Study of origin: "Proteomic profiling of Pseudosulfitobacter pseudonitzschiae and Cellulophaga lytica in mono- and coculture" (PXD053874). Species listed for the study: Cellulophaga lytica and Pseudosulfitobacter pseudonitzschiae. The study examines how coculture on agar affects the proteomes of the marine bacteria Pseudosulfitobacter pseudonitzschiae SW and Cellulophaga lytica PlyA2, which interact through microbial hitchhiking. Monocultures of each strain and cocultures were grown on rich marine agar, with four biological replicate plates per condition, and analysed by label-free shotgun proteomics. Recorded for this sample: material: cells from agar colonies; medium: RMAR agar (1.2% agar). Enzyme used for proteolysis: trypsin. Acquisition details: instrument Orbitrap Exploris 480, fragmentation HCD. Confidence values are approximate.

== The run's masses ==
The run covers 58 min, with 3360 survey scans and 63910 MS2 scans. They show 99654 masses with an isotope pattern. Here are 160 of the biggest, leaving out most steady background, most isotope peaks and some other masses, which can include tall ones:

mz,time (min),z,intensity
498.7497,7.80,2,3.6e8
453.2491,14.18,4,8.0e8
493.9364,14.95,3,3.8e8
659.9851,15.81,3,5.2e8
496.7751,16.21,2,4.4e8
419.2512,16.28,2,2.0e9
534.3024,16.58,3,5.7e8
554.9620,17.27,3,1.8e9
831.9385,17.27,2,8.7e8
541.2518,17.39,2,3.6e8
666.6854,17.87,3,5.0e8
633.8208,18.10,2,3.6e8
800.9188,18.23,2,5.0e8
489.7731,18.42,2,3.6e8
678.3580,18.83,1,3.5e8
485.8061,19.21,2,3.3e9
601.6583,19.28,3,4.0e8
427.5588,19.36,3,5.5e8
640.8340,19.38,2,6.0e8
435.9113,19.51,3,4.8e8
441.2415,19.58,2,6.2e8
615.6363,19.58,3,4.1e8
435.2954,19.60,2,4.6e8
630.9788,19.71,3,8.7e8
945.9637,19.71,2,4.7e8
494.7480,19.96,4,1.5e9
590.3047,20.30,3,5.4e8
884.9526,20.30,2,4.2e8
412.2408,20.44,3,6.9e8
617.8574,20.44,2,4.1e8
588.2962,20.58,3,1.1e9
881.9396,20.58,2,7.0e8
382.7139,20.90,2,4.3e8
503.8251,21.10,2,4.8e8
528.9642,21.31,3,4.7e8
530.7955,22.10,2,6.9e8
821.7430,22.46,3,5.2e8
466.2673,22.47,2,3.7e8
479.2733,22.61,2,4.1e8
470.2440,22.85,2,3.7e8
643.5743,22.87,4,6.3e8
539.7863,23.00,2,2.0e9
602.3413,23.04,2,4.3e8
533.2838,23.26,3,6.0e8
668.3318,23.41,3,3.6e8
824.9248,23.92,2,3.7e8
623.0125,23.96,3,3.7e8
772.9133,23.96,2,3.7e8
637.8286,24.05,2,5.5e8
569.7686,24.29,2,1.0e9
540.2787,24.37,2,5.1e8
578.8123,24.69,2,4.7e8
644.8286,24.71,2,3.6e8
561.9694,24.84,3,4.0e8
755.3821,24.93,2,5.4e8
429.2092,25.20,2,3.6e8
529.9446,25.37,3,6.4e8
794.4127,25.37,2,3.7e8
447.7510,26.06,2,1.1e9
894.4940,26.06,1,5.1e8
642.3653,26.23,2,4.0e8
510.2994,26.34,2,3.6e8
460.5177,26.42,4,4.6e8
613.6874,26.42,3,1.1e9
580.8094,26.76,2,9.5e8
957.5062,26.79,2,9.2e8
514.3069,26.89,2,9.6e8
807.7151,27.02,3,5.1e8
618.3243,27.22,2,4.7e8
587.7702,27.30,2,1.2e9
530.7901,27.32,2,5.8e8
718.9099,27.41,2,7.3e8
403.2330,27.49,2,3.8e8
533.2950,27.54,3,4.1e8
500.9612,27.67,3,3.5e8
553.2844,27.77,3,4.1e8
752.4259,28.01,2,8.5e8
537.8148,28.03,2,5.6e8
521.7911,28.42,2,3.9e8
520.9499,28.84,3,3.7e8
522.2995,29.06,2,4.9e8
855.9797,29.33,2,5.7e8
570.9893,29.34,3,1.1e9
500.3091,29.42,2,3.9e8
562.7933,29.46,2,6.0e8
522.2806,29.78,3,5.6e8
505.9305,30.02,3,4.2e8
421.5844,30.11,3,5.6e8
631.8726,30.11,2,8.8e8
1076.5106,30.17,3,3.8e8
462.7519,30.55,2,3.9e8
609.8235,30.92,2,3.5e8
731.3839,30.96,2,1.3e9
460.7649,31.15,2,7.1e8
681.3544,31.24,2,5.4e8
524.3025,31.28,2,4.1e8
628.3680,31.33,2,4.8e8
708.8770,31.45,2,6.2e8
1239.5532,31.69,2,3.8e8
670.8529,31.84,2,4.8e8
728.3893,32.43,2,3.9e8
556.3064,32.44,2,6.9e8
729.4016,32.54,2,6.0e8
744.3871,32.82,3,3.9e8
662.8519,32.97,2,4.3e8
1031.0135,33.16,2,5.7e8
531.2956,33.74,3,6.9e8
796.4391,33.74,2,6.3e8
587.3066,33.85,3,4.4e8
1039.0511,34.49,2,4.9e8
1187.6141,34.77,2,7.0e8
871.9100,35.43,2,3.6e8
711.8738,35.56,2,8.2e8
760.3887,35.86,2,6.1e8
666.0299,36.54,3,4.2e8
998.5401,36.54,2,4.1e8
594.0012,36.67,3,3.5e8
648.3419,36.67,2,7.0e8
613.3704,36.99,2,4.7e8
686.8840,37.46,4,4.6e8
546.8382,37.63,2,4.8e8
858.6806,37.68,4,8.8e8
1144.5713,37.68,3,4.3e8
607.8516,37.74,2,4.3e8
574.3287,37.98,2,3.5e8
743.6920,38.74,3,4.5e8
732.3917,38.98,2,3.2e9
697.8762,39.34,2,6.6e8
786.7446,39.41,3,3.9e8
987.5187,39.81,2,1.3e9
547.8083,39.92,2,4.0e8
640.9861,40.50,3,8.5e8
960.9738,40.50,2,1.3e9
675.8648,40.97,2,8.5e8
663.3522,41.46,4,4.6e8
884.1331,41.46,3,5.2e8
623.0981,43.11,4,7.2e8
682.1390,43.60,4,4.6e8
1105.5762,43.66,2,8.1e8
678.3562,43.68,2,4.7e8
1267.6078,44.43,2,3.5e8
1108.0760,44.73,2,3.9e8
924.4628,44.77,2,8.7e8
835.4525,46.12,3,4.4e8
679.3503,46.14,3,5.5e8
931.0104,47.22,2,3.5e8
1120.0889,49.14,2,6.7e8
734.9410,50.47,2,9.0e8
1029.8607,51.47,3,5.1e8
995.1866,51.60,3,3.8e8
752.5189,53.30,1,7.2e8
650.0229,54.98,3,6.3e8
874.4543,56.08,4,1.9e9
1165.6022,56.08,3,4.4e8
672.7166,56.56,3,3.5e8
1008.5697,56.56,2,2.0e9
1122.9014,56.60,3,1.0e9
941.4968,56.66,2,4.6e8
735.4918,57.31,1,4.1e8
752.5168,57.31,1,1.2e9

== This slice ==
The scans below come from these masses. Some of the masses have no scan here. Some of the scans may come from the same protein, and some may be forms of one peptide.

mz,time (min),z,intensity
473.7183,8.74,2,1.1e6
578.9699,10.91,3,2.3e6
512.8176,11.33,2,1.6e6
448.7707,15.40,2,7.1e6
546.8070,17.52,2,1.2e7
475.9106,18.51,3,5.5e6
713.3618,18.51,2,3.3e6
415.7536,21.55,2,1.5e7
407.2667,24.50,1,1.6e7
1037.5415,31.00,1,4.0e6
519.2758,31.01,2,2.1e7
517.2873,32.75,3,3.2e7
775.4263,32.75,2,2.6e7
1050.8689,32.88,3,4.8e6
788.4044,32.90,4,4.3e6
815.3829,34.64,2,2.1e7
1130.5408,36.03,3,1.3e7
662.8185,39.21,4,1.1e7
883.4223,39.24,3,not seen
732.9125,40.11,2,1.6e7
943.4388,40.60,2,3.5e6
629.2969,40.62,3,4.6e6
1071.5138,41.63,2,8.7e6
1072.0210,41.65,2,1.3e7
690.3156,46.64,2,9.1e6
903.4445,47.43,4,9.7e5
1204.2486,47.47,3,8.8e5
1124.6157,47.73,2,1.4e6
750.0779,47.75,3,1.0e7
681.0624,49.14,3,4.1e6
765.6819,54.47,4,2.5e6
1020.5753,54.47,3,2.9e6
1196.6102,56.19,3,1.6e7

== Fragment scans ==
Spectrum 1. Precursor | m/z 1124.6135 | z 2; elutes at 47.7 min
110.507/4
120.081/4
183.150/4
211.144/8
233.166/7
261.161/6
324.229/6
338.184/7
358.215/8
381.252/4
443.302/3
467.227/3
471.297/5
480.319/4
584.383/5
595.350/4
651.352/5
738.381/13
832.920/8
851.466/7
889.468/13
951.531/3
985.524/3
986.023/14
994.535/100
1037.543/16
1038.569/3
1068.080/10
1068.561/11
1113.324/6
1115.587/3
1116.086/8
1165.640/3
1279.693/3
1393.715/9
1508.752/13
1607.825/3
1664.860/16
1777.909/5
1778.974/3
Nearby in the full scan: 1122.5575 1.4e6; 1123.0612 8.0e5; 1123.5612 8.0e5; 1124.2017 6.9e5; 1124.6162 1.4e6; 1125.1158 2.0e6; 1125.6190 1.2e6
Fragment assignments: y2 at 338.184, y3 at 467.227, y5 at 651.352, y6 at 738.381, y7 at 851.466, y8 at 1037.543, y9 at 1165.640, y10 at 1279.693, y11 at 1393.715, y12 at 1508.752, y13 at 1607.825, y14 at 1664.860, y14++ at 832.920, y15 at 1777.909, y15++ at 889.468, y17++ at 994.535, y18++ at 1068.080, b2 at 261.161, b3 at 358.215, b4 at 471.297, b5 at 584.383, y17-H2O++ at 985.524, y17-NH3++ at 986.023, b9-H2O at 951.531, a2 at 233.166, a4 at 443.302, prec-NH3++ at 1116.086, internal PL-CO at 183.150, internal PL at 211.144, internal PLL at 324.229, internal PLLG at 381.252, internal PLLGV at 480.319, internal PLLGVD at 595.350, imm(F) at 120.081
Possible sequences:
* IFPLLGVDNNKWISALEYR - secure, 99%
Source protein: Cytochrome c assembly protein (Celly_3147, F0RE09)

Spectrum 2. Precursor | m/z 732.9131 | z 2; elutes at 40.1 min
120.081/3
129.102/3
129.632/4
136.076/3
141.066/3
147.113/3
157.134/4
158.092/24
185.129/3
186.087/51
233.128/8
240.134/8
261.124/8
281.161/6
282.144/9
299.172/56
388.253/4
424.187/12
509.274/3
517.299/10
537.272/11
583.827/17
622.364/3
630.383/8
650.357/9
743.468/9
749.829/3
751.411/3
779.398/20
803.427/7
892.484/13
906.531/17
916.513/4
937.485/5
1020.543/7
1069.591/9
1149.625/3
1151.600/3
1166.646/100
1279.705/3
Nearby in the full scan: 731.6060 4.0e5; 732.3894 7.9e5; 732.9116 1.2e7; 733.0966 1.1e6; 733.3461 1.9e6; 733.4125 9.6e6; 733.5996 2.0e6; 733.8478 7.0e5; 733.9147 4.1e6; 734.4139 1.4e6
Fragment assignments: y1 at 147.113, y3 at 388.253, y4 at 517.299, y5 at 630.383, y6 at 743.468, y7 at 906.531, y8 at 1069.591, y9 at 1166.646, y9++ at 583.827, b2 at 186.087, b3 at 299.172, y1-H2O at 129.102, y9-NH3 at 1149.625, b3-H2O at 281.161, b3-NH3 at 282.144, a2 at 158.092, internal AI-CO at 157.134, internal AI at 185.129, internal PY-CO at 233.128, internal PY at 261.124, internal PYY at 424.187, internal IPYY at 537.272, internal PYYLL at 650.357, internal PYYLLE at 779.398, imm(Y) at 136.076
Possible sequences:
* NAIPYYLLELQK - secure, 99%
Source protein: Cytochrome c assembly protein (Celly_3147, F0RE09)

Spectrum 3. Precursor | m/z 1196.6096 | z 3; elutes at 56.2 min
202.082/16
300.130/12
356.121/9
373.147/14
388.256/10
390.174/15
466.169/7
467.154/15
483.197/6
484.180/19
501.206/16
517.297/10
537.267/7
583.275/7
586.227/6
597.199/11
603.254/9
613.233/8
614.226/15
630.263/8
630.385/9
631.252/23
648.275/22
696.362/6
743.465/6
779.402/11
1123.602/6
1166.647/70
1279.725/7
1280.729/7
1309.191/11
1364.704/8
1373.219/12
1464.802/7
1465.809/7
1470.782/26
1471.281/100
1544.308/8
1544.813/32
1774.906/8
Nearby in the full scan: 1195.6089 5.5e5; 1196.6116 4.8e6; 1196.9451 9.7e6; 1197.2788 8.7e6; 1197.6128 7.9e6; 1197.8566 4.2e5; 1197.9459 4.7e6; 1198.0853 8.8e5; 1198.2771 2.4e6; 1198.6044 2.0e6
Compared with scan 2, the neutral mass is about 2123.00 Da heavier. Shared peaks include that scan's y3, y4, y5, y6 and y9.
Fragment assignments: y3 at 388.256, y4 at 517.297, y5 at 630.385, y6 at 743.465, y9 at 1166.647, y10 at 1279.725, y12 at 1464.802, y24++ at 1470.782, y25++ at 1544.308, b2 at 202.082, b4 at 373.147, b5 at 501.206, b6 at 648.275, b4-NH3 at 356.121, b5-H2O at 483.197, b5-NH3 at 484.180, b6-H2O at 630.263, b6-NH3 at 631.252, internal NGQ at 300.130, internal PVQEE at 583.275, internal PVQEEL at 696.362, internal PYYLLE at 779.402, y10 13C at 1280.729, y12 13C at 1465.809
Possible sequences:
* SNNGQFPVQEELYDNFIKNAIPYYLLELQK - probable, 90%
Source protein: Cytochrome c assembly protein (Celly_3147, F0RE09)

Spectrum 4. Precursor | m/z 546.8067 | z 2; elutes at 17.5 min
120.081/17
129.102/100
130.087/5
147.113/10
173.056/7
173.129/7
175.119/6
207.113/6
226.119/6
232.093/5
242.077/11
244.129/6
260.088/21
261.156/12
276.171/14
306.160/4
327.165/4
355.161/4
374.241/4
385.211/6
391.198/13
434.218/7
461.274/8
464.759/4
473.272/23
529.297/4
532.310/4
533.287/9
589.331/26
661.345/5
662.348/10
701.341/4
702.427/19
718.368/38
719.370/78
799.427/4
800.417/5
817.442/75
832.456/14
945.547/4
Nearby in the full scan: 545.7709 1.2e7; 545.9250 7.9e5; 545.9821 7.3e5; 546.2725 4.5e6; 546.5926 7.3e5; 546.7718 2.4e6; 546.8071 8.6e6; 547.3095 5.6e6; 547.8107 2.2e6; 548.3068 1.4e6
Fragment assignments: y1 at 147.113, y2 at 261.156, y3 at 374.241, y4 at 461.274, y5 at 532.310, y6 at 589.331, y8 at 817.442, y9++ at 473.272, b2 at 276.171, b3 at 391.198, b7 at 719.370, b8 at 832.456, y1-H2O at 129.102, y1-NH3 at 130.087, y2-NH3 at 244.129, y8-H2O at 799.427, y8-NH3 at 800.417, y9-NH3++ at 464.759, imm(F) at 120.081
Possible sequences:
* FKDLGASLNK - secure, 99%
Source protein: Cytochrome c assembly protein (Celly_3147, F0RE09)
Likely co-fragmented peptide: DGSIGQVQMR (2+, m/z 545.77): b2 at 173.056, y1 at 175.119, b3 at 260.088, y2 at 306.160, y3 at 434.218, y4 at 533.287, y5 at 661.345, y6 at 718.368

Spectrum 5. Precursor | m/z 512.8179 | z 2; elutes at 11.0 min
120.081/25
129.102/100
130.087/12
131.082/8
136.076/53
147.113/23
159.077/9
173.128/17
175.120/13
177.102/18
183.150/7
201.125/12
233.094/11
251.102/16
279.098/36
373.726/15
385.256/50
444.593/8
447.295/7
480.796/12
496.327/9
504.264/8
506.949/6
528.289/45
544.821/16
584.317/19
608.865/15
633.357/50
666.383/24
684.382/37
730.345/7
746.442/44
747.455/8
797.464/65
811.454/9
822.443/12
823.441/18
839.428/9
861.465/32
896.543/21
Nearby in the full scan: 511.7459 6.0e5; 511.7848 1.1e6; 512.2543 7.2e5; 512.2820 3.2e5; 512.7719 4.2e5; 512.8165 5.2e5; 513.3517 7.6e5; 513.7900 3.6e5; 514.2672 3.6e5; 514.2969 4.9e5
Fragment assignments: y1 at 175.120, y5 at 528.289, y7 at 684.382, y8 at 797.464, y9 at 896.543
Possible sequences:
* KVIGVPAGQR - secure, 99%
Source protein: Cytochrome c assembly protein (Celly_3147, F0RE09)

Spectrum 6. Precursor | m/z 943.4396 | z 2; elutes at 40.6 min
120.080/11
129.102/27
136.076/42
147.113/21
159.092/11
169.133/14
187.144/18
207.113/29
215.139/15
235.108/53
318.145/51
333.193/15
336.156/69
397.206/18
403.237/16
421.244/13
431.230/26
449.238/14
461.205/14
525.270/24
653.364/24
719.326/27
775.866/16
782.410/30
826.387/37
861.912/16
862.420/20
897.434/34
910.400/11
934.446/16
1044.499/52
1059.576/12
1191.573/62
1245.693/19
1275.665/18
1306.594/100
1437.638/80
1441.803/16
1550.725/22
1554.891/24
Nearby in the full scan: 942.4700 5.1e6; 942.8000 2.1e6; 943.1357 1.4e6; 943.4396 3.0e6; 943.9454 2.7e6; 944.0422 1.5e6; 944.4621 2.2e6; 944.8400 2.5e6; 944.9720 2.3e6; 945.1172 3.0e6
Fragment assignments: y1 at 147.113, y3 at 397.206, y4 at 525.270, y5 at 653.364, y6 at 782.410, y7 at 897.434, y8 at 1044.499, y9 at 1191.573, y10 at 1306.594, y11 at 1437.638, y11++ at 719.326, y12 at 1550.725, y12++ at 775.866, y13++ at 826.387, y14++ at 861.912, b2 at 235.108, b3 at 336.156, b4 at 449.238, y1-H2O at 129.102, b3-H2O at 318.145, b4-H2O at 431.230, a2 at 207.113, a4 at 421.244, prec-H2O++ at 934.446, internal TL-CO at 187.144, internal TL at 215.139, internal TLMD at 461.205, imm(F) at 120.080, imm(Y) at 136.076, y14++ 13C at 862.420
Possible sequences:
* YATLMDFFDEKQSYK - secure, 99%
Source protein: Cytochrome c assembly protein (Celly_3147, F0RE09)

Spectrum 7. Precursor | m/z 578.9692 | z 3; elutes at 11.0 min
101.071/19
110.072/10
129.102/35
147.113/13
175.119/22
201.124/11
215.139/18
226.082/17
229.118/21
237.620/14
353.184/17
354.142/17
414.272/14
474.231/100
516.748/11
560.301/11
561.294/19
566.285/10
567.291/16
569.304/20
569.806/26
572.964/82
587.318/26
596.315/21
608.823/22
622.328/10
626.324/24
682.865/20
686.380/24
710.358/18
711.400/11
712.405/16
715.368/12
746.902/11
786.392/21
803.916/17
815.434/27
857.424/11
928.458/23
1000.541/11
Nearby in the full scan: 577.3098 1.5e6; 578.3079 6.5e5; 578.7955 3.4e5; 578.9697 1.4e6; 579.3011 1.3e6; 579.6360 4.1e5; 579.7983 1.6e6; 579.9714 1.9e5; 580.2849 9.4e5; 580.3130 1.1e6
Fragment assignments: y1 at 175.119, y4 at 474.231, y4++ at 237.620, y5 at 587.318, y6 at 686.380, y7 at 815.434, y9 at 1000.541, y10++ at 569.304, y11++ at 626.324, y12++ at 682.865, y13++ at 746.902, y14++ at 803.916, y10-H2O++ at 560.301, b2-NH3 at 226.082, b3-NH3 at 354.142, b9-NH3++ at 516.748, b10-NH3++ at 566.285, b11-H2O++ at 622.328, a1 at 101.071, prec-H2O+++ at 572.964, imm(H) at 110.072, y10++ 13C at 569.806
Possible sequences:
* QNQINHGKEVLPSDR - secure, 99%
Source protein: Cytochrome c assembly protein (Celly_3147, F0RE09)
Likely co-fragmented peptide: VEAFNPGHSAK (2+, m/z 578.79): y1 at 147.113, b2 at 229.118, y6 at 596.315, y7 at 710.358, y8 at 857.424, y9 at 928.458

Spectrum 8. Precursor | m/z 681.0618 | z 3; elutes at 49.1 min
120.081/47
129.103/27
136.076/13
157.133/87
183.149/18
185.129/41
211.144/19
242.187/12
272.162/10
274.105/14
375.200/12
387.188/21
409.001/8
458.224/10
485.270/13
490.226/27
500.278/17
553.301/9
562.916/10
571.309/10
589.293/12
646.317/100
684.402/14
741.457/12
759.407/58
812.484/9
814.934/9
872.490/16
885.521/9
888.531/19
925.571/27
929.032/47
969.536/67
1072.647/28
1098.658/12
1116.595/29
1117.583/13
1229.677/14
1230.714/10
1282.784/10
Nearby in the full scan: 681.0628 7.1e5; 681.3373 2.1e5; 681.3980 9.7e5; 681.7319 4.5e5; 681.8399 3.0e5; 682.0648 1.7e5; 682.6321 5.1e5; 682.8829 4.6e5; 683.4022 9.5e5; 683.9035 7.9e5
Fragment assignments: y3 at 375.200, y4 at 490.226, y5 at 589.293, y6 at 646.317, y7 at 759.407, y8 at 872.490, y9 at 969.536, y9++ at 485.270, y10 at 1116.595, y11 at 1229.677, y16++ at 885.521, y17++ at 929.032, b2 at 185.129, b3 at 272.162, b5 at 458.224, b6 at 571.309, b7 at 684.402, b8 at 812.484, b9 at 925.571, b10 at 1072.647, b12 at 1282.784, y1-H2O at 129.103, b6-H2O at 553.301, a2 at 157.133, internal PL-CO at 183.149, internal PL at 211.144, internal LK at 242.187, internal SGE at 274.105, internal LSGE at 387.188, imm(F) at 120.081
Possible sequences:
* ALSGEILKIFPLLGVDNNK - secure, 99%
Source protein: Cytochrome c assembly protein (Celly_3147, F0RE09)

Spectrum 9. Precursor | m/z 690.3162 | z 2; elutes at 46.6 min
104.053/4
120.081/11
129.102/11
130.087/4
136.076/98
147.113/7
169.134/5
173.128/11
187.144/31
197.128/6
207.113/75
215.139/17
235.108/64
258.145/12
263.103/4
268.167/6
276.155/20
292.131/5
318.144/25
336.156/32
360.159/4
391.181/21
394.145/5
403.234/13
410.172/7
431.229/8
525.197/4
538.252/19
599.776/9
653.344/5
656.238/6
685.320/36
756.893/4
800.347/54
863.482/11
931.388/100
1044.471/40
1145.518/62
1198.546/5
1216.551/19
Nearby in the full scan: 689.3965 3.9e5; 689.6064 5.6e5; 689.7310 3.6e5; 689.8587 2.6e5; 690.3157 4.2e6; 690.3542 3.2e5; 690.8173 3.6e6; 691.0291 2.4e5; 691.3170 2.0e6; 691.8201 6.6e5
Against scan 6, the neutral mass is about 506.25 Da lighter. The peaks in common include scan 6's b2, b3 and y1. Shifted by that mass: scan 6's y6 to 276.155 (y2 here), y7 to 391.181 (y3 here), y8 to 538.252 (y4 here), y9 to 685.320 (y5 here), y10 to 800.347 (y6 here).
Fragment assignments: y1 at 147.113, y2 at 276.155, y3 at 391.181, y4 at 538.252, y5 at 685.320, y6 at 800.347, y7 at 931.388, y8 at 1044.471, y9 at 1145.518, y10 at 1216.551, b2 at 235.108, b3 at 336.156, y1-H2O at 129.102, y1-NH3 at 130.087, y2-H2O at 258.145, y10-H2O at 1198.546, y10-H2O++ at 599.776, b3-H2O at 318.144, b4-H2O at 431.229, a2 at 207.113, internal TL-CO at 187.144, internal TL-H2O at 197.128, internal TL at 215.139, internal DF at 263.103, internal LMD at 360.159, internal MDF at 394.145, internal DFF at 410.172, internal DFFD at 525.197, imm(M) at 104.053, imm(F) at 120.081, imm(Y) at 136.076
Possible sequences:
* YATLMDFFDEK - secure, 99%
Source protein: Cytochrome c assembly protein (Celly_3147, F0RE09)

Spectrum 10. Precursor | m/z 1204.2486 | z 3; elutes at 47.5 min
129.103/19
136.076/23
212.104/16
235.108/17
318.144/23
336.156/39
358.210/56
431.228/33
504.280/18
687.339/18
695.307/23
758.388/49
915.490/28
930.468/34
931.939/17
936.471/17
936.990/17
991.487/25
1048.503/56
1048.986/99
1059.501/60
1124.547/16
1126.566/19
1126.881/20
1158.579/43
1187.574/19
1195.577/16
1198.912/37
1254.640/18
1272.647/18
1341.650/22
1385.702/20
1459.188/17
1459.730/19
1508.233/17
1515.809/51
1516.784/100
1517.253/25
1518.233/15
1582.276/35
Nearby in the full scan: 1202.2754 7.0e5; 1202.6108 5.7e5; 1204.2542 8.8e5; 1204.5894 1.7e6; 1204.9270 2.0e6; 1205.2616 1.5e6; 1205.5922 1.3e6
Fragment assignments: y3 at 358.210, y6 at 687.339, y7 at 758.388, y9 at 930.468, y10 at 1059.501, y11 at 1158.579, y14 at 1515.809, b2 at 235.108, b3 at 336.156, b6 at 695.307, b17++ at 1048.503, y1-H2O at 129.103, y12-NH3 at 1254.640, b3-H2O at 318.144, b4-H2O at 431.228, internal NP at 212.104, imm(Y) at 136.076
Possible sequences:
* YATLMDFFDEKQSYKLDPFLVEATATNNPNK - probable, 90%
Source protein: Cytochrome c assembly protein (Celly_3147, F0RE09)

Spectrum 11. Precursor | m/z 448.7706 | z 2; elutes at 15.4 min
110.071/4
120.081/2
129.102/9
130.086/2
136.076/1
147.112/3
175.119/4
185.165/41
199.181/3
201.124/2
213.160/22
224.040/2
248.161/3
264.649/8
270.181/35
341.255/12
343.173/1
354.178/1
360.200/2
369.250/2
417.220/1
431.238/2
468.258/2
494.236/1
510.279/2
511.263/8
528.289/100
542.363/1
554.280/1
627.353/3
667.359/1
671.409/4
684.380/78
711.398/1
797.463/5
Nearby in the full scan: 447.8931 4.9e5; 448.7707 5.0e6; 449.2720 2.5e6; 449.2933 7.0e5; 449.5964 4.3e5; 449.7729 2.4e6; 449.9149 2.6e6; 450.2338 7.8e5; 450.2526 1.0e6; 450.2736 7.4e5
Against scan 5, this peptide measures about 128.09 Da lighter. The peaks in common include that scan's y1, y5, y7 and y8.
Fragment assignments: y1 at 175.119, y3 at 360.200, y4 at 431.238, y5 at 528.289, y5++ at 264.649, y6 at 627.353, y7 at 684.380, y8 at 797.463, b2 at 213.160, b3 at 270.181, b4 at 369.250, y3-NH3 at 343.173, y5-NH3 at 511.263, y7-NH3 at 667.359, a2 at 185.165, a4 at 341.255, internal PAGQ at 354.178
Possible sequences:
* VIGVPAGQR - secure, 99%
Source protein: Cytochrome c assembly protein (Celly_3147, F0RE09)

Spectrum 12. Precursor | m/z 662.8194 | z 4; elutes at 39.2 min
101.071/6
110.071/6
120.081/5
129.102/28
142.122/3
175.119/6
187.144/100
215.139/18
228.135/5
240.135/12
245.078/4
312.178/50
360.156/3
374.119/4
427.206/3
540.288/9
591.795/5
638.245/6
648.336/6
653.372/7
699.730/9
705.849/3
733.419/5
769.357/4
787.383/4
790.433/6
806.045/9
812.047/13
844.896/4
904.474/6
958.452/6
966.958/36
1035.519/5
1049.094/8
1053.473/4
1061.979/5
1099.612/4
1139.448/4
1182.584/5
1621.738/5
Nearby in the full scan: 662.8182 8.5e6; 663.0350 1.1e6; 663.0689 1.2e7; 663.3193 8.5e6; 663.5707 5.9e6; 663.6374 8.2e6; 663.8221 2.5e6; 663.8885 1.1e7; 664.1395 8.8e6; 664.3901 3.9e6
Fragment assignments: y1 at 175.119, y2 at 312.178, y3 at 427.206, y4 at 540.288, y5 at 653.372, y6 at 790.433, y7 at 904.474, y8 at 1035.519, y9 at 1182.584, y9++ at 591.795, y10++ at 648.336, y11++ at 705.849, y12++ at 787.383, y13++ at 844.896, y15++ at 966.958, y19+++ at 812.047, b2 at 215.139, y15-NH3++ at 958.452, a2 at 187.144, internal ED at 245.078, internal PFD at 360.156, internal EDE at 374.119, internal PFDYD at 638.245, imm(H) at 110.071, imm(F) at 120.081
Possible sequences:
* TIEDEKPFDYDIFMNHILDHR - secure, 99%
Source protein: Cytochrome c assembly protein (Celly_3147, F0RE09)

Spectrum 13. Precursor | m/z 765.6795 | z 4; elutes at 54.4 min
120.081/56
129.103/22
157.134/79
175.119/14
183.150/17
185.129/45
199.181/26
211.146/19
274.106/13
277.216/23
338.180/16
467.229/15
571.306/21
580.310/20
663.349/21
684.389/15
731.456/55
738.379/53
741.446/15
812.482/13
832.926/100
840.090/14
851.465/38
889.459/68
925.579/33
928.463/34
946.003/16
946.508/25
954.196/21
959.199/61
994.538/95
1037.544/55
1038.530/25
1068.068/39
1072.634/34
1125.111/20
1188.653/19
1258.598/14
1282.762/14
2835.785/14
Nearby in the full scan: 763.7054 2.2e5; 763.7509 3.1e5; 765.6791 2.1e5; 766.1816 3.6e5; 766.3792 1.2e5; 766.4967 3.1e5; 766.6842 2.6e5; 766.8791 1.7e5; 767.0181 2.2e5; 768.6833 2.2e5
Compared with scan 1, the neutral mass is about 811.48 Da heavier. The peaks in common include scan 1's y3, y6, y7, y8, y14++, y15++, y17++ and y18++. Shifted by that mass: scan 1's b2 to 1072.634 (b10 here), b4 to 1282.762 (b12 here).
Fragment assignments: y1 at 175.119, y2 at 338.180, y3 at 467.229, y4 at 580.310, y6 at 738.379, y7 at 851.465, y8 at 1037.544, y14++ at 832.926, y15++ at 889.459, y16++ at 946.003, y17++ at 994.538, y17+++ at 663.349, y18++ at 1068.068, y20++ at 1188.653, y25+++ at 959.199, b2 at 185.129, b6 at 571.306, b7 at 684.389, b8 at 812.482, b9 at 925.579, b10 at 1072.634, b12 at 1282.762, a2 at 157.134, internal PL-CO at 183.150, internal PL at 211.146, internal SGE at 274.106, imm(F) at 120.081, y16++ 13C at 946.508
Possible sequences:
* ALSGEILKIFPLLGVDNNKWISALEYR - secure, 99%
Source protein: Cytochrome c assembly protein (Celly_3147, F0RE09)

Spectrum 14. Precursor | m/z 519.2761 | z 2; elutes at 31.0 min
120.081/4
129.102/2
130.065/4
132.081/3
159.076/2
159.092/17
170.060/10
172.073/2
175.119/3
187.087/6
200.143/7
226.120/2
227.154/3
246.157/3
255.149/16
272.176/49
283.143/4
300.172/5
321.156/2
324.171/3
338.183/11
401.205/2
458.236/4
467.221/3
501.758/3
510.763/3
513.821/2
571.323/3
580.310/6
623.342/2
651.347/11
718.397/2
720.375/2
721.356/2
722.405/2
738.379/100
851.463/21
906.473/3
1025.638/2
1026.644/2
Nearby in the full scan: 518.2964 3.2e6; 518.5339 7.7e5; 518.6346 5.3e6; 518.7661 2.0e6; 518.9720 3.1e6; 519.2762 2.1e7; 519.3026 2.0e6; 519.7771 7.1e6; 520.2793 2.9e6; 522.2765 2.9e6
Relative to scan 1, the neutral mass is about 1210.67 Da lighter. Recurring here: scan 1's y2, y3, y5, y6 and y7.
Fragment assignments: y1 at 175.119, y2 at 338.183, y3 at 467.221, y4 at 580.310, y5 at 651.347, y6 at 738.379, y7 at 851.463, b2 at 300.172, b4 at 458.236, b5 at 571.323, y2-NH3 at 321.156, y6-H2O at 720.375, y6-NH3 at 721.356, a2 at 272.176, prec-NH3++ at 510.763, internal SA at 159.076, internal SALE at 401.205, imm(W) at 159.092
Possible sequences:
* WISALEYR - secure, 99%
Source protein: Cytochrome c assembly protein (Celly_3147, F0RE09)

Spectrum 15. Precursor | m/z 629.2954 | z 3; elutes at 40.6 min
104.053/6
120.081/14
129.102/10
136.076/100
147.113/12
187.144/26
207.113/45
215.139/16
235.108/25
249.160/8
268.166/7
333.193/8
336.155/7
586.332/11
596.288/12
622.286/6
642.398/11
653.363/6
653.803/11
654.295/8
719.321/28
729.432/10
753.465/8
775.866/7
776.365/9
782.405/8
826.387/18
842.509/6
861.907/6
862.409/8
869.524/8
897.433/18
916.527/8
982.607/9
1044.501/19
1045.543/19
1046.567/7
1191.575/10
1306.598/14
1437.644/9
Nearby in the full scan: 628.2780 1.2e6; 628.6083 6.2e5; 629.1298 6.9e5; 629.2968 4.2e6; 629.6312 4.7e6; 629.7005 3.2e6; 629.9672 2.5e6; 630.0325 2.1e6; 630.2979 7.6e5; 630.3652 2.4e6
Same neutral mass as scan 6, in a different charge state and at about the same time. The peaks in common include that scan's y8, y9, y10, y11, y11++, y12++, y13++ and y14++.
Fragment assignments: y1 at 147.113, y5 at 653.363, y6 at 782.405, y7 at 897.433, y8 at 1044.501, y9 at 1191.575, y9++ at 596.288, y10 at 1306.598, y10++ at 653.803, y11 at 1437.644, y11++ at 719.321, y12++ at 775.866, y13++ at 826.387, y14++ at 861.907, b2 at 235.108, b3 at 336.155, y1-H2O at 129.102, a2 at 207.113, internal TL-CO at 187.144, internal TL at 215.139, imm(M) at 104.053, imm(F) at 120.081, imm(Y) at 136.076, y12++ 13C at 776.365, y14++ 13C at 862.409
Possible sequences:
* YATLMDFFDEKQSYK - secure, 99%
Source protein: Cytochrome c assembly protein (Celly_3147, F0RE09)

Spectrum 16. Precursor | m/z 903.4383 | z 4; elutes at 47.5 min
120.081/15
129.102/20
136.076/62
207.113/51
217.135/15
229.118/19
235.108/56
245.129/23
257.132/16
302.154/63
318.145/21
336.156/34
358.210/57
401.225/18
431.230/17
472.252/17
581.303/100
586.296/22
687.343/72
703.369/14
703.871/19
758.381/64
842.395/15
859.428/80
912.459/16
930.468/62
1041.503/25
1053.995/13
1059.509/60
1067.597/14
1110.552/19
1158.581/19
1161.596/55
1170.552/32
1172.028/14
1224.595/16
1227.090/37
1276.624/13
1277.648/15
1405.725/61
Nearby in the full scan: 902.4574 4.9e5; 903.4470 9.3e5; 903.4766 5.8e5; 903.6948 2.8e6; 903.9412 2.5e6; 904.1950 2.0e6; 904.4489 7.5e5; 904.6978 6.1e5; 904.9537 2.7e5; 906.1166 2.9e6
The same neutral mass as scan 10, in a different charge state and at about the same time. Recurring here: that scan's b2, b3, y3, y6, y7, y9, y10 and y11.
Fragment assignments: y3 at 358.210, y4 at 472.252, y5 at 586.296, y6 at 687.343, y7 at 758.381, y8 at 859.428, y9 at 930.468, y10 at 1059.509, y11 at 1158.581, b2 at 235.108, b3 at 336.156, b19++ at 1170.552, b20++ at 1227.090, b21++ at 1276.624, y1-H2O at 129.102, y8-NH3 at 842.395, y9-H2O at 912.459, y10-H2O at 1041.503, b3-H2O at 318.145, b4-H2O at 431.230, a2 at 207.113, internal PF-CO at 217.135, internal LD at 229.118, internal PF at 245.129, imm(F) at 120.081, imm(Y) at 136.076
Possible sequences:
* YATLMDFFDEKQSYKLDPFLVEATATNNPNK - probable, 90%
Source protein: Cytochrome c assembly protein (Celly_3147, F0RE09)
Likely co-fragmented peptide: GLMVPFPPSSPSMALFK (2+, m/z 903.47): b3 at 302.154, b4 at 401.225, y11 at 1161.596, y13 at 1405.725

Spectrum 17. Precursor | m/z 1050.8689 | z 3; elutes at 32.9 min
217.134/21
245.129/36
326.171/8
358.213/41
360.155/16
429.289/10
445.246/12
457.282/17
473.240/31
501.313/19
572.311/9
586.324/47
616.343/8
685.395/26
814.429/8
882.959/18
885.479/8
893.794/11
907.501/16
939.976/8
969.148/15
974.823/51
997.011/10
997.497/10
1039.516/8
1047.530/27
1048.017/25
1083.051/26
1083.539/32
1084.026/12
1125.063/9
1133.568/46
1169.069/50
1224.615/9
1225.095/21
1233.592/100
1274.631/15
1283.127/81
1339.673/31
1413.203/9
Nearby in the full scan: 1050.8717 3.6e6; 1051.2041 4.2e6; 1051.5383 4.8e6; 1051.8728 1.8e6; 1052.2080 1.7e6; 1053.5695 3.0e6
Fragment assignments: y4 at 501.313, y5 at 616.343, y7 at 907.501, y14++ at 882.959, y15++ at 939.976, y16++ at 997.011, y17++ at 1047.530, y18++ at 1083.051, y19++ at 1133.568, y20++ at 1169.069, y21++ at 1233.592, y22++ at 1283.127, y23++ at 1339.673, y24++ at 1413.203, b3 at 326.171, b4 at 473.240, b5 at 586.324, b6 at 685.395, b7 at 814.429, b8 at 885.479, y7-H2O++ at 445.246, y19-NH3++ at 1125.063, y21-H2O++ at 1224.615, y21-NH3++ at 1225.095, y22-NH3++ at 1274.631, internal PF-CO at 217.134, internal PF at 245.129, internal PFL at 358.213, internal DPF at 360.155, internal PFLV at 457.282
Possible sequences:
* LDPFLVEATATNNPNKFQQDYKDVNIR - secure, 99%
Source protein: Cytochrome c assembly protein (Celly_3147, F0RE09)

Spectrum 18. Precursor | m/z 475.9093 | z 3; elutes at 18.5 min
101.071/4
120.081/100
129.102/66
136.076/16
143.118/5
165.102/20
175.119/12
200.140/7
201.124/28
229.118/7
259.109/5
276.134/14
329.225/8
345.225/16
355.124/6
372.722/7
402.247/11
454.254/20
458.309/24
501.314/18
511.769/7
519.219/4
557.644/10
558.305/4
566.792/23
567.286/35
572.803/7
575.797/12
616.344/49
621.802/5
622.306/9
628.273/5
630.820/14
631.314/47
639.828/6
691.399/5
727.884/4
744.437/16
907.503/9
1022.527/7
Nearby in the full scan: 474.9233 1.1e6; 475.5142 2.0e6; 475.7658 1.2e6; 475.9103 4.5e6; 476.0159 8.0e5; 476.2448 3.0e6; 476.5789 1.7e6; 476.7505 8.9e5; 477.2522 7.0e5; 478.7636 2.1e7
Against scan 17, this peptide measures about 1724.88 Da lighter. Shared peaks include scan 17's y4, y5 and y7.
Fragment assignments: y1 at 175.119, y3 at 402.247, y4 at 501.314, y5 at 616.344, y6 at 744.437, y6++ at 372.722, y7 at 907.503, y7++ at 454.254, y8 at 1022.527, y8++ at 511.769, y9++ at 575.797, y10++ at 639.828, b2 at 276.134, b4 at 519.219, y9-H2O++ at 566.792, y9-NH3++ at 567.286, y10-H2O++ at 630.820, y10-NH3++ at 631.314, b2-NH3 at 259.109, imm(Q) at 101.071, imm(F) at 120.081, imm(Y) at 136.076
Possible sequences:
* FQQDYKDVNIR - secure, 99%
Source protein: Cytochrome c assembly protein (Celly_3147, F0RE09)

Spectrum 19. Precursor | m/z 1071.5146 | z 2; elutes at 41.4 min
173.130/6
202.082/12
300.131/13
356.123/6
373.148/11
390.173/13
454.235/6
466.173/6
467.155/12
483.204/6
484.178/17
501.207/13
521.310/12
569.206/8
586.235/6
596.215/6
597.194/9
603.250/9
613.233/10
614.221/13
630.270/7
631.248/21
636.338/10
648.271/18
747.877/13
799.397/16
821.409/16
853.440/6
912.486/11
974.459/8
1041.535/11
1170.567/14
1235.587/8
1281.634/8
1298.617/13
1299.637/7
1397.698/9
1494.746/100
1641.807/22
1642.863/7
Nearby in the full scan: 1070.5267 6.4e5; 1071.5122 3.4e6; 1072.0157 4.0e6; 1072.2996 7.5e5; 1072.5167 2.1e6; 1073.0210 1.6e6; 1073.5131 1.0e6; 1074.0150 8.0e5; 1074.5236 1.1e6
Against scan 3, the neutral mass is about 1445.79 Da lighter. Shared peaks include scan 3's b2, b4, b5 and b6. Moved by the same mass, divided by the ion's charge: scan 3's y24++ to 747.877 (y12++ here), y25++ to 821.409 (y13++ here).
Fragment assignments: y4 at 521.310, y5 at 636.338, y6 at 799.397, y7 at 912.486, y8 at 1041.535, y9 at 1170.567, y10 at 1298.617, y11 at 1397.698, y12 at 1494.746, y12++ at 747.877, y13 at 1641.807, y13++ at 821.409, b2 at 202.082, b4 at 373.148, b5 at 501.207, b6 at 648.271, b4-NH3 at 356.123, b5-H2O at 483.204, b5-NH3 at 484.178, b6-H2O at 630.270, b6-NH3 at 631.248, internal NGQ at 300.131
Possible sequences:
* SNNGQFPVQEELYDNFIK - secure, 99%
Source protein: Cytochrome c assembly protein (Celly_3147, F0RE09)

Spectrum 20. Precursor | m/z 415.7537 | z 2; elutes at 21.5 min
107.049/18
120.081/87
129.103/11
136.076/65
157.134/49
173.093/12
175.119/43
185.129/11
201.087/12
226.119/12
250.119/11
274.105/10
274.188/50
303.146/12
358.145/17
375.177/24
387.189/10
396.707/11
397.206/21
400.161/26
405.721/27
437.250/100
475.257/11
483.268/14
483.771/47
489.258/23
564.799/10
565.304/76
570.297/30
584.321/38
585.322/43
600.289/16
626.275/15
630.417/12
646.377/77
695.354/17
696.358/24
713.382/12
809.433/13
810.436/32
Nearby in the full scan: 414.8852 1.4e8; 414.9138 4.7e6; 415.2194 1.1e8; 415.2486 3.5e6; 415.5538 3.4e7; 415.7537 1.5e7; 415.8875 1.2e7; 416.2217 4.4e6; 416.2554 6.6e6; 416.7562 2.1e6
Fragment assignments: -
Possible sequences: no peptide assigned

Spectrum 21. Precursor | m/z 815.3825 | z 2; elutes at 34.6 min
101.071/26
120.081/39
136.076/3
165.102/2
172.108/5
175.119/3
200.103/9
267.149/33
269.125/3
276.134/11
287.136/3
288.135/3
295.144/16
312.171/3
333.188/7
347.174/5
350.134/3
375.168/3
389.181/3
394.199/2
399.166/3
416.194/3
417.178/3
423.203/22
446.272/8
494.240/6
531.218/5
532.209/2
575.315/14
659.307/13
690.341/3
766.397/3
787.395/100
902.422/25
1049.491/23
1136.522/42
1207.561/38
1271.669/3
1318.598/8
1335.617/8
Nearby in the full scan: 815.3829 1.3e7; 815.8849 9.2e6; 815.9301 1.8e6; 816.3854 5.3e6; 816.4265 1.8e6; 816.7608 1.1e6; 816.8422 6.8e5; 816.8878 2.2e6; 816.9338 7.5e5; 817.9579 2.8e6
Fragment assignments: y1 at 175.119, y3 at 333.188, y4 at 446.272, y5 at 575.315, y6 at 690.341, y7 at 787.395, y7++ at 394.199, y8 at 902.422, y9 at 1049.491, y10 at 1136.522, y11 at 1207.561, y12 at 1335.617, b2 at 295.144, b3 at 423.203, b4 at 494.240, y12-NH3 at 1318.598, y12-H2O++ at 659.307, a2 at 267.149, internal QA-CO at 172.108, internal QA at 200.103, internal QAS-H2O at 269.125, internal FQ at 276.134, internal QAS at 287.136, internal FQA at 347.174, internal SFD at 350.134, imm(Q) at 101.071, imm(F) at 120.081
Possible sequences:
* FFQASFDPDELGTR - secure, 99%
Source protein: Cytochrome c assembly protein (Celly_3147, F0RE09)

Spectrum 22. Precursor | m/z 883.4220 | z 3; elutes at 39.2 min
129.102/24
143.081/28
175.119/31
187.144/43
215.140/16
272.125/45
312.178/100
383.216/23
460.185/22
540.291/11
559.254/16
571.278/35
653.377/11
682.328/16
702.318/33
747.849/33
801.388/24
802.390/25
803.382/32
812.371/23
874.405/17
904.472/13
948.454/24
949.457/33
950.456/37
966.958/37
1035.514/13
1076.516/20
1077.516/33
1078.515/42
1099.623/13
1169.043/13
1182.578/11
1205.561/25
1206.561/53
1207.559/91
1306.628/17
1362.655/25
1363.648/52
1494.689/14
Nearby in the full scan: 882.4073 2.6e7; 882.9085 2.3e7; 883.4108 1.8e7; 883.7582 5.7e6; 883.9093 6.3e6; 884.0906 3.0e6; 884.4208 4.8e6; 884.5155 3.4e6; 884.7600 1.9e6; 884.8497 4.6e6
Same neutral mass as scan 12, in a different charge state and at about the same time. Recurring here: scan 12's y1, y2, y4, y5, y7, y8, y9 and y15++.
Fragment assignments: y1 at 175.119, y2 at 312.178, y4 at 540.291, y5 at 653.377, y7 at 904.472, y8 at 1035.514, y9 at 1182.578, y15++ at 966.958, b2 at 215.140, b19++ at 1169.043, a2 at 187.144
Possible sequences:
* TIEDEKPFDYDIFMNHILDHR - probable, 90%
Source protein: Cytochrome c assembly protein (Celly_3147, F0RE09)

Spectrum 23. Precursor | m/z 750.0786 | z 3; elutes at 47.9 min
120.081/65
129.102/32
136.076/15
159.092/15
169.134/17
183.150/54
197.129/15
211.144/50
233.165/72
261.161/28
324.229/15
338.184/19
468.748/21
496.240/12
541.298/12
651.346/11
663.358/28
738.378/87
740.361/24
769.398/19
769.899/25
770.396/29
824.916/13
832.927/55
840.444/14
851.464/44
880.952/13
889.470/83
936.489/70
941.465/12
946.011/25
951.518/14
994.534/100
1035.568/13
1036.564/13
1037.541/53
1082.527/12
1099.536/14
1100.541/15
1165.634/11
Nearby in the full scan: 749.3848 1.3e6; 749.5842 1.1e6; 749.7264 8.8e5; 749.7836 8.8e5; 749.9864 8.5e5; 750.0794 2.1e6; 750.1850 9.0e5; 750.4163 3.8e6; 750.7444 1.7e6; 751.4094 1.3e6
The same neutral mass as scan 1, in a different charge state and at about the same time. Shared peaks include that scan's y5, y6, y7, y8, y9, y14++, y15++ and y17++.
Fragment assignments: y2 at 338.184, y5 at 651.346, y6 at 738.378, y7 at 851.464, y8 at 1037.541, y9 at 1165.634, y14++ at 832.927, y15++ at 889.470, y16++ at 946.011, y17++ at 994.534, y17+++ at 663.358, b2 at 261.161, y15-NH3++ at 880.952, b9-H2O at 951.518, a2 at 233.165, internal PL-CO at 183.150, internal PL at 211.144, internal PLL at 324.229, imm(F) at 120.081, imm(Y) at 136.076, imm(W) at 159.092
Possible sequences:
* IFPLLGVDNNKWISALEYR - secure, 99%
Source protein: Cytochrome c assembly protein (Celly_3147, F0RE09)
Likely co-fragmented peptide: AAGLDIIDGDSAIVPVMLYDAK (3+, m/z 749.73): y4 at 496.240, b6 at 541.298, y6 at 740.361, y8 at 936.489, b10 at 941.465, b12 at 1099.536

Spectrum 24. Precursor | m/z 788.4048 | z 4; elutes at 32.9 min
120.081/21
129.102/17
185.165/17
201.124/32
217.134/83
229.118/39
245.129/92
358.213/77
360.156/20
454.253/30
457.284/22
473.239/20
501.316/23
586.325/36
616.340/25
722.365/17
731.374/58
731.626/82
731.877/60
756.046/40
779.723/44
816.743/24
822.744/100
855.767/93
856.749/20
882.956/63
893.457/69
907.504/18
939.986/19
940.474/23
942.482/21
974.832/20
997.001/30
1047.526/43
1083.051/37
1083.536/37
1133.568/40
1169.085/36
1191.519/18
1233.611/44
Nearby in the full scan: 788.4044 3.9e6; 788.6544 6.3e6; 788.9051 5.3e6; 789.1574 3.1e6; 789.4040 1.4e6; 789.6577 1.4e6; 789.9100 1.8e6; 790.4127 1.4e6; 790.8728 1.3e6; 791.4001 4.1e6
The same neutral mass as scan 17, at another charge and at about the same time. The peaks in common include scan 17's y14++, y15++, y16++, y17++, y18++, y19++, y20++ and y21++.
Fragment assignments: y4 at 501.316, y5 at 616.340, y7 at 907.504, y7++ at 454.253, y14++ at 882.956, y15++ at 939.986, y16++ at 997.001, y17++ at 1047.526, y18++ at 1083.051, y18+++ at 722.365, y19++ at 1133.568, y19+++ at 756.046, y20++ at 1169.085, y20+++ at 779.723, y21++ at 1233.611, y21+++ at 822.744, y22+++ at 855.767, y23+++ at 893.457, y24+++ at 942.482, y25+++ at 974.832, y25++++ at 731.374, b2 at 229.118, b4 at 473.239, b5 at 586.325, a2 at 201.124, internal PF-CO at 217.134, internal PF at 245.129, internal PFL at 358.213, internal DPF at 360.156, internal PFLV at 457.284, imm(F) at 120.081, y25++++ 13C at 731.626, y25++++ 13C2 at 731.877
Possible sequences:
* LDPFLVEATATNNPNKFQQDYKDVNIR - secure, 99%
Source protein: Cytochrome c assembly protein (Celly_3147, F0RE09)

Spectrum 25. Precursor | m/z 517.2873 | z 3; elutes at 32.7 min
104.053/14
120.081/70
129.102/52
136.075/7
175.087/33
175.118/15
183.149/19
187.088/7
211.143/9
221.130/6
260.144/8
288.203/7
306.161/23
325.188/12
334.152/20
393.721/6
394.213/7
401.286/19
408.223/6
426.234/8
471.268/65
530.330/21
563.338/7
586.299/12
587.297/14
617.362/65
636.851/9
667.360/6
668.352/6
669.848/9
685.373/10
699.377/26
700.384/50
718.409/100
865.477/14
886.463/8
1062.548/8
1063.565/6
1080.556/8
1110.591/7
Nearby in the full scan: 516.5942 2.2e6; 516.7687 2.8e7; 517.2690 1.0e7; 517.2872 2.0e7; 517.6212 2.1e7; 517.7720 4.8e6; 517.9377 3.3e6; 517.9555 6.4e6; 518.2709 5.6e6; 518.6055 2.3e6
Fragment assignments: y1 at 175.118, y2 at 288.203, y3 at 401.286, y4 at 530.330, y5 at 617.362, y6 at 718.409, y7 at 865.477, y9 at 1080.556, b2 at 260.144, b6 at 685.373, y9-H2O at 1062.548, y11-H2O++ at 636.851, b6-H2O at 667.360, b6-NH3 at 668.352, internal PI-CO at 183.149, internal PI at 211.143, internal PIN at 325.188, internal PINT at 426.234, imm(M) at 104.053, imm(F) at 120.081
Possible sequences:
* MKPINTFTSELLR - secure, 99%
Source protein: Cytochrome c assembly protein (Celly_3147, F0RE09)

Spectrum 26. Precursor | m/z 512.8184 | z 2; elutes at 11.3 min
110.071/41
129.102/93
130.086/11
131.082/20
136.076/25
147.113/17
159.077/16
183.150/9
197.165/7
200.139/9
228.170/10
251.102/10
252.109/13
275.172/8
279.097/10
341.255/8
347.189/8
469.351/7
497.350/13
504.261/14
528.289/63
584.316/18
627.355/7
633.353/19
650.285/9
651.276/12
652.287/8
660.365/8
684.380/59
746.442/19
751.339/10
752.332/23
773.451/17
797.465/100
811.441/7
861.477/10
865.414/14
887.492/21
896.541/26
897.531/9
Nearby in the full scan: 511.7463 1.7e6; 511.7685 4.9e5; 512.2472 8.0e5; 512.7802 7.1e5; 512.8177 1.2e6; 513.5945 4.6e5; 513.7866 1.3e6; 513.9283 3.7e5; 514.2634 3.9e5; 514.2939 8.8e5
Same precursor as scan 5 and at about the same time. Shared peaks include scan 5's y5, y7, y8 and y9.
Fragment assignments: y5 at 528.289, y6 at 627.355, y7 at 684.380, y8 at 797.465, y9 at 896.541, b2 at 228.170, b3 at 341.255, b5 at 497.350, a5 at 469.351
Possible sequences:
* KVIGVPAGQR - secure, 99%
Source protein: Cytochrome c assembly protein (Celly_3147, F0RE09)
Likely co-fragmented peptide: HNLSNLAGAK (2+, m/z 512.78): y1 at 147.113, b2 at 252.109, y3 at 275.172, y7 at 660.365, y8 at 773.451, y9 at 887.492

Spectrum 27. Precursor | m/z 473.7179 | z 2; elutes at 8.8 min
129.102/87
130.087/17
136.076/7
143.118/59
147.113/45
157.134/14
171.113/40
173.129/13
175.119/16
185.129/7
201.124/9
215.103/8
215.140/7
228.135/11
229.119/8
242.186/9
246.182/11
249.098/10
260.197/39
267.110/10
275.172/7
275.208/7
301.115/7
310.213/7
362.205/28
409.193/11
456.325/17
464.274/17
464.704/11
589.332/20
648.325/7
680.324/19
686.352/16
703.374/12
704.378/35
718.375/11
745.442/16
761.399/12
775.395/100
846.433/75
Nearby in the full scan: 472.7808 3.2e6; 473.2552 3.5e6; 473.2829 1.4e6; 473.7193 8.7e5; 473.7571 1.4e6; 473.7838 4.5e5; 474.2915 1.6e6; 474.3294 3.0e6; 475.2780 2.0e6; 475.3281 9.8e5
Fragment assignments: y1 at 147.113, y6 at 680.324, y7++ at 409.193, b2 at 267.110, y1-H2O at 129.102, y1-NH3 at 130.087, b2-H2O at 249.098, prec-H2O++ at 464.704
Possible sequences:
* EHAEEFGK - probable, 90%
Source protein: Cytochrome c assembly protein (Celly_3147, F0RE09)

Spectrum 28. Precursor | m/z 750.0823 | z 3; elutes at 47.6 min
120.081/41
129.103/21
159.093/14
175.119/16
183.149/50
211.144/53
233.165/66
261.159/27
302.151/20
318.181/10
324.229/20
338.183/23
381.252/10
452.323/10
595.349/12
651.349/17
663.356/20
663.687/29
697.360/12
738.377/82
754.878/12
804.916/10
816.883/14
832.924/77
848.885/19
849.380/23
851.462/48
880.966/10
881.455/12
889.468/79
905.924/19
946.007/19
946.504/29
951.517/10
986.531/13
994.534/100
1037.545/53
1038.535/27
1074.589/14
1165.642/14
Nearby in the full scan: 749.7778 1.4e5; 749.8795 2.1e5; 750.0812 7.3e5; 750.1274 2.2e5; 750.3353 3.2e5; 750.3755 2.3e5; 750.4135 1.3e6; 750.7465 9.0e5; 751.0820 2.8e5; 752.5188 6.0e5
Same precursor as scan 23 and at about the same time. Shared peaks include that scan's y7, y8, y9, y14++, y15++, y16++, y17++ and y17+++.
Fragment assignments: y1 at 175.119, y2 at 338.183, y5 at 651.349, y6 at 738.377, y7 at 851.462, y8 at 1037.545, y9 at 1165.642, y11++ at 697.360, y12++ at 754.878, y14++ at 832.924, y15++ at 889.468, y16++ at 946.007, y17++ at 994.534, y17+++ at 663.356, b2 at 261.159, b9-H2O at 951.517, a2 at 233.165, internal PL-CO at 183.149, internal PL at 211.144, internal PLL at 324.229, internal PLLG at 381.252, internal PLLGVD at 595.349, imm(F) at 120.081, imm(W) at 159.093, y17+++ 13C at 663.687, y16++ 13C at 946.504
Possible sequences:
* IFPLLGVDNNKWISALEYR - probable, 90%
Source protein: Cytochrome c assembly protein (Celly_3147, F0RE09)

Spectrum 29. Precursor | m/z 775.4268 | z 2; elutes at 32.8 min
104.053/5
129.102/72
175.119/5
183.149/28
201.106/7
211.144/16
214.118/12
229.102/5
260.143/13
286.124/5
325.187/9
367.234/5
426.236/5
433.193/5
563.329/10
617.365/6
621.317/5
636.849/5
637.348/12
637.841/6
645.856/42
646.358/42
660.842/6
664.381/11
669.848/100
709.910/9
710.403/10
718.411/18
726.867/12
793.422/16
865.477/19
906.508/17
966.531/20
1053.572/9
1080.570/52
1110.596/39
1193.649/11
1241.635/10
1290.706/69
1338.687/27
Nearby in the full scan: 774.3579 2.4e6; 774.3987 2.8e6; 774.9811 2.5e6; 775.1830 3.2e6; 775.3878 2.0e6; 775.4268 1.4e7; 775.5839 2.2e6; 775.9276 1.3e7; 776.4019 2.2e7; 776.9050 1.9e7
The same neutral mass as scan 25, at another charge and at about the same time. Shared peaks include scan 25's b2, y1, y5, y6, y7 and y9.
Fragment assignments: y1 at 175.119, y5 at 617.365, y6 at 718.411, y7 at 865.477, y8 at 966.531, y9 at 1080.570, y10 at 1193.649, y11 at 1290.706, y11++ at 645.856, y12++ at 709.910, b2 at 260.143, y11-H2O++ at 636.849, y11-NH3++ at 637.348, internal PIN at 325.187, internal PINT at 426.236, imm(M) at 104.053, y11++ 13C at 646.358
Possible sequences:
* MKPINTFTSELLR - secure, 99%
Source protein: Cytochrome c assembly protein (Celly_3147, F0RE09)
Likely co-fragmented peptide: VNPMGFLETPYRK (2+, m/z 776.40): b2 at 214.118, y4 at 563.329, y5 at 664.381, y6 at 793.422, y7 at 906.508, y8 at 1053.572, y9 at 1110.596, y10 at 1241.635, y11 at 1338.687

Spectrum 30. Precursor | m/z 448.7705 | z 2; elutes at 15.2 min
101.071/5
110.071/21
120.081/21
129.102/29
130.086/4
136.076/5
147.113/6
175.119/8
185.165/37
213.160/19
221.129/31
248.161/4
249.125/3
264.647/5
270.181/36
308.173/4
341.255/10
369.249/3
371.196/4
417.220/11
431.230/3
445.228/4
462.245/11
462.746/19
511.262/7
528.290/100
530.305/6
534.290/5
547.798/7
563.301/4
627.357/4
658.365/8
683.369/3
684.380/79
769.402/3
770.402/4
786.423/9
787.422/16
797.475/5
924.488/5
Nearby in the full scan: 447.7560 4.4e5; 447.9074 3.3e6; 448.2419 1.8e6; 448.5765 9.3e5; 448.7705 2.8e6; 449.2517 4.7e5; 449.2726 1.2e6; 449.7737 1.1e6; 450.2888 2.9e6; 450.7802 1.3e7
Same precursor as scan 11 and at about the same time. Recurring here: that scan's b2, b3, b4, y1, y5, y5++, y6 and y7.
Fragment assignments: y1 at 175.119, y5 at 528.290, y5++ at 264.647, y6 at 627.357, y7 at 684.380, b2 at 213.160, b3 at 270.181, b4 at 369.249, y5-NH3 at 511.262, a2 at 185.165, a4 at 341.255, imm(Q) at 101.071
Possible sequences:
* VIGVPAGQR - secure, 99%
Source protein: Cytochrome c assembly protein (Celly_3147, F0RE09)
Likely co-fragmented peptide: TFAVHQQLGGQR (3+, m/z 447.91): b2 at 249.125, y4 at 417.220, y5 at 530.305, y6 at 658.365, y7 at 786.423

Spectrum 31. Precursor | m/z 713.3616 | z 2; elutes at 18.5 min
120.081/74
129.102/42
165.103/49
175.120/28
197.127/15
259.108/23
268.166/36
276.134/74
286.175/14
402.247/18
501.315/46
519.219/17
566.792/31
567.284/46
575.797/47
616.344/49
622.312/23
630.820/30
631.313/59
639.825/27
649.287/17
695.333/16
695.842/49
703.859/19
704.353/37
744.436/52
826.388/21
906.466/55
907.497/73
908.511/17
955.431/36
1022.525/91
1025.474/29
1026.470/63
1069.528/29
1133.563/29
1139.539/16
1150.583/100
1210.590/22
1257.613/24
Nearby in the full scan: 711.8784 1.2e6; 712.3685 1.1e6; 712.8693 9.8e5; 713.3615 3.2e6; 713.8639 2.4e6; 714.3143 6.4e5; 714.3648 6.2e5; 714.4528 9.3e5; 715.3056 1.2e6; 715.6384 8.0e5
Same neutral mass as scan 18, in a different charge state and at about the same time. Shared peaks include scan 18's y3, y4, y5, y6, y7, y8, y9++ and y10++.
Fragment assignments: y1 at 175.120, y3 at 402.247, y4 at 501.315, y5 at 616.344, y6 at 744.436, y7 at 907.497, y8 at 1022.525, y9 at 1150.583, y9++ at 575.797, y10++ at 639.825, b2 at 276.134, b4 at 519.219, y9-NH3 at 1133.563, y9-H2O++ at 566.792, y9-NH3++ at 567.284, y10-H2O++ at 630.820, y10-NH3++ at 631.313, b2-NH3 at 259.108, prec-H2O++ at 704.353, imm(F) at 120.081
Possible sequences:
* FQQDYKDVNIR - secure, 99%
Source protein: Cytochrome c assembly protein (Celly_3147, F0RE09)

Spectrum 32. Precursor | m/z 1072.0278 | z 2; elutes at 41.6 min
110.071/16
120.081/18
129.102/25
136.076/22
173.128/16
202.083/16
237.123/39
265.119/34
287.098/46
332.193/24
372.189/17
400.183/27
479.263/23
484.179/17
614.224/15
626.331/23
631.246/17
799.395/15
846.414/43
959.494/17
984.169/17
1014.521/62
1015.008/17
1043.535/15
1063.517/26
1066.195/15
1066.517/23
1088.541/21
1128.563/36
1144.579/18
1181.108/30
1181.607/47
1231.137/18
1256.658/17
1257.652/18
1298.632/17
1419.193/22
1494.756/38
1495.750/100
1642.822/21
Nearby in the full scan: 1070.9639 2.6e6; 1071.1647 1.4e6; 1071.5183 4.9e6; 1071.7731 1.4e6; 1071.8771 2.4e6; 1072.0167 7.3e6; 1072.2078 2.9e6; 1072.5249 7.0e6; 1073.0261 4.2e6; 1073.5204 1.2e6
Fragment assignments: y6 at 799.395, y10 at 1298.632, y12 at 1494.756, b2 at 202.083, y1-H2O at 129.102, b5-NH3 at 484.179, b6-NH3 at 631.246, imm(F) at 120.081, imm(Y) at 136.076, y12 13C at 1495.750
Possible sequences:
* SNNGQFPVQEELYDNFIK as its M+1 isotope - outside chance, 35%
* SNN[+0.9840]GQFPVQEELYDNFIK - outside chance, 20%
* something unlisted - uncertain, 45%
Source protein: Cytochrome c assembly protein (Celly_3147, F0RE09), if the peptide is right

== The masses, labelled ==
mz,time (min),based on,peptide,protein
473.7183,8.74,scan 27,EHAEEFGK,Cytochrome c assembly protein (F0RE09)
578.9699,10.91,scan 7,QNQINHGKEVLPSDR,Cytochrome c assembly protein (F0RE09)
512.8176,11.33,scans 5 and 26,KVIGVPAGQR,Cytochrome c assembly protein (F0RE09)
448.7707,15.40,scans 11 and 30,VIGVPAGQR,Cytochrome c assembly protein (F0RE09)
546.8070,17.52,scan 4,FKDLGASLNK,Cytochrome c assembly protein (F0RE09)
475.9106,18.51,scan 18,FQQDYKDVNIR,Cytochrome c assembly protein (F0RE09)
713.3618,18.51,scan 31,FQQDYKDVNIR,Cytochrome c assembly protein (F0RE09)
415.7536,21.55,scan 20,unlabelled,-
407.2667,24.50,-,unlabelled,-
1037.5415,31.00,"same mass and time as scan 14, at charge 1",WISALEYR,Cytochrome c assembly protein (F0RE09)
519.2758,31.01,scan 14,WISALEYR,Cytochrome c assembly protein (F0RE09)
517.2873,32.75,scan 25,MKPINTFTSELLR,Cytochrome c assembly protein (F0RE09)
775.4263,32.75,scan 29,MKPINTFTSELLR,Cytochrome c assembly protein (F0RE09)
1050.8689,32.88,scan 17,LDPFLVEATATNNPNKFQQDYKDVNIR,Cytochrome c assembly protein (F0RE09)
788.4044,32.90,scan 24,LDPFLVEATATNNPNKFQQDYKDVNIR,Cytochrome c assembly protein (F0RE09)
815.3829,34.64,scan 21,FFQASFDPDELGTR,Cytochrome c assembly protein (F0RE09)
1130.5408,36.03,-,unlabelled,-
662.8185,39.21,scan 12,TIEDEKPFDYDIFMNHILDHR,Cytochrome c assembly protein (F0RE09)
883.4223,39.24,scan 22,TIEDEKPFDYDIFMNHILDHR,Cytochrome c assembly protein (F0RE09)
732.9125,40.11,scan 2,NAIPYYLLELQK,Cytochrome c assembly protein (F0RE09)
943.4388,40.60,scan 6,YATLMDFFDEKQSYK,Cytochrome c assembly protein (F0RE09)
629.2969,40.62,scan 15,YATLMDFFDEKQSYK,Cytochrome c assembly protein (F0RE09)
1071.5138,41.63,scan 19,SNNGQFPVQEELYDNFIK,Cytochrome c assembly protein (F0RE09)
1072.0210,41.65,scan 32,SNNGQFPVQEELYDNFIK as its M+1 isotope (only a guess),"Cytochrome c assembly protein (F0RE09), if the peptide is right"
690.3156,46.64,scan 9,YATLMDFFDEK,Cytochrome c assembly protein (F0RE09)
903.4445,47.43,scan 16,YATLMDFFDEKQSYKLDPFLVEATATNNPNK,Cytochrome c assembly protein (F0RE09)
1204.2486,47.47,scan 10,YATLMDFFDEKQSYKLDPFLVEATATNNPNK,Cytochrome c assembly protein (F0RE09)
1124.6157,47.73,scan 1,IFPLLGVDNNKWISALEYR,Cytochrome c assembly protein (F0RE09)
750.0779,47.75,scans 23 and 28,IFPLLGVDNNKWISALEYR,Cytochrome c assembly protein (F0RE09)
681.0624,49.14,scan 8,ALSGEILKIFPLLGVDNNK,Cytochrome c assembly protein (F0RE09)
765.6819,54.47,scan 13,ALSGEILKIFPLLGVDNNKWISALEYR,Cytochrome c assembly protein (F0RE09)
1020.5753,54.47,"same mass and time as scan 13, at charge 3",ALSGEILKIFPLLGVDNNKWISALEYR,Cytochrome c assembly protein (F0RE09)
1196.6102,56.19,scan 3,SNNGQFPVQEELYDNFIKNAIPYYLLELQK,Cytochrome c assembly protein (F0RE09)

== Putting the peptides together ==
- Scans 1, 2, 3, 4, 5, 6, 7, 8, 9, 10, 11, 12, 13, 14, 15, 16, 17, 18, 19, 21, 22, 23, 24, 25, 26, 27, 28, 29, 30 and 31: 20 peptides of Cytochrome c assembly protein (Celly_3147, F0RE09). These scans cover residues 370-390, 394-407, 442-451, 510-517, 527-539, 585-636, 643-699 and 718-732 of its 1051 residues. Scan 32 may belong here too.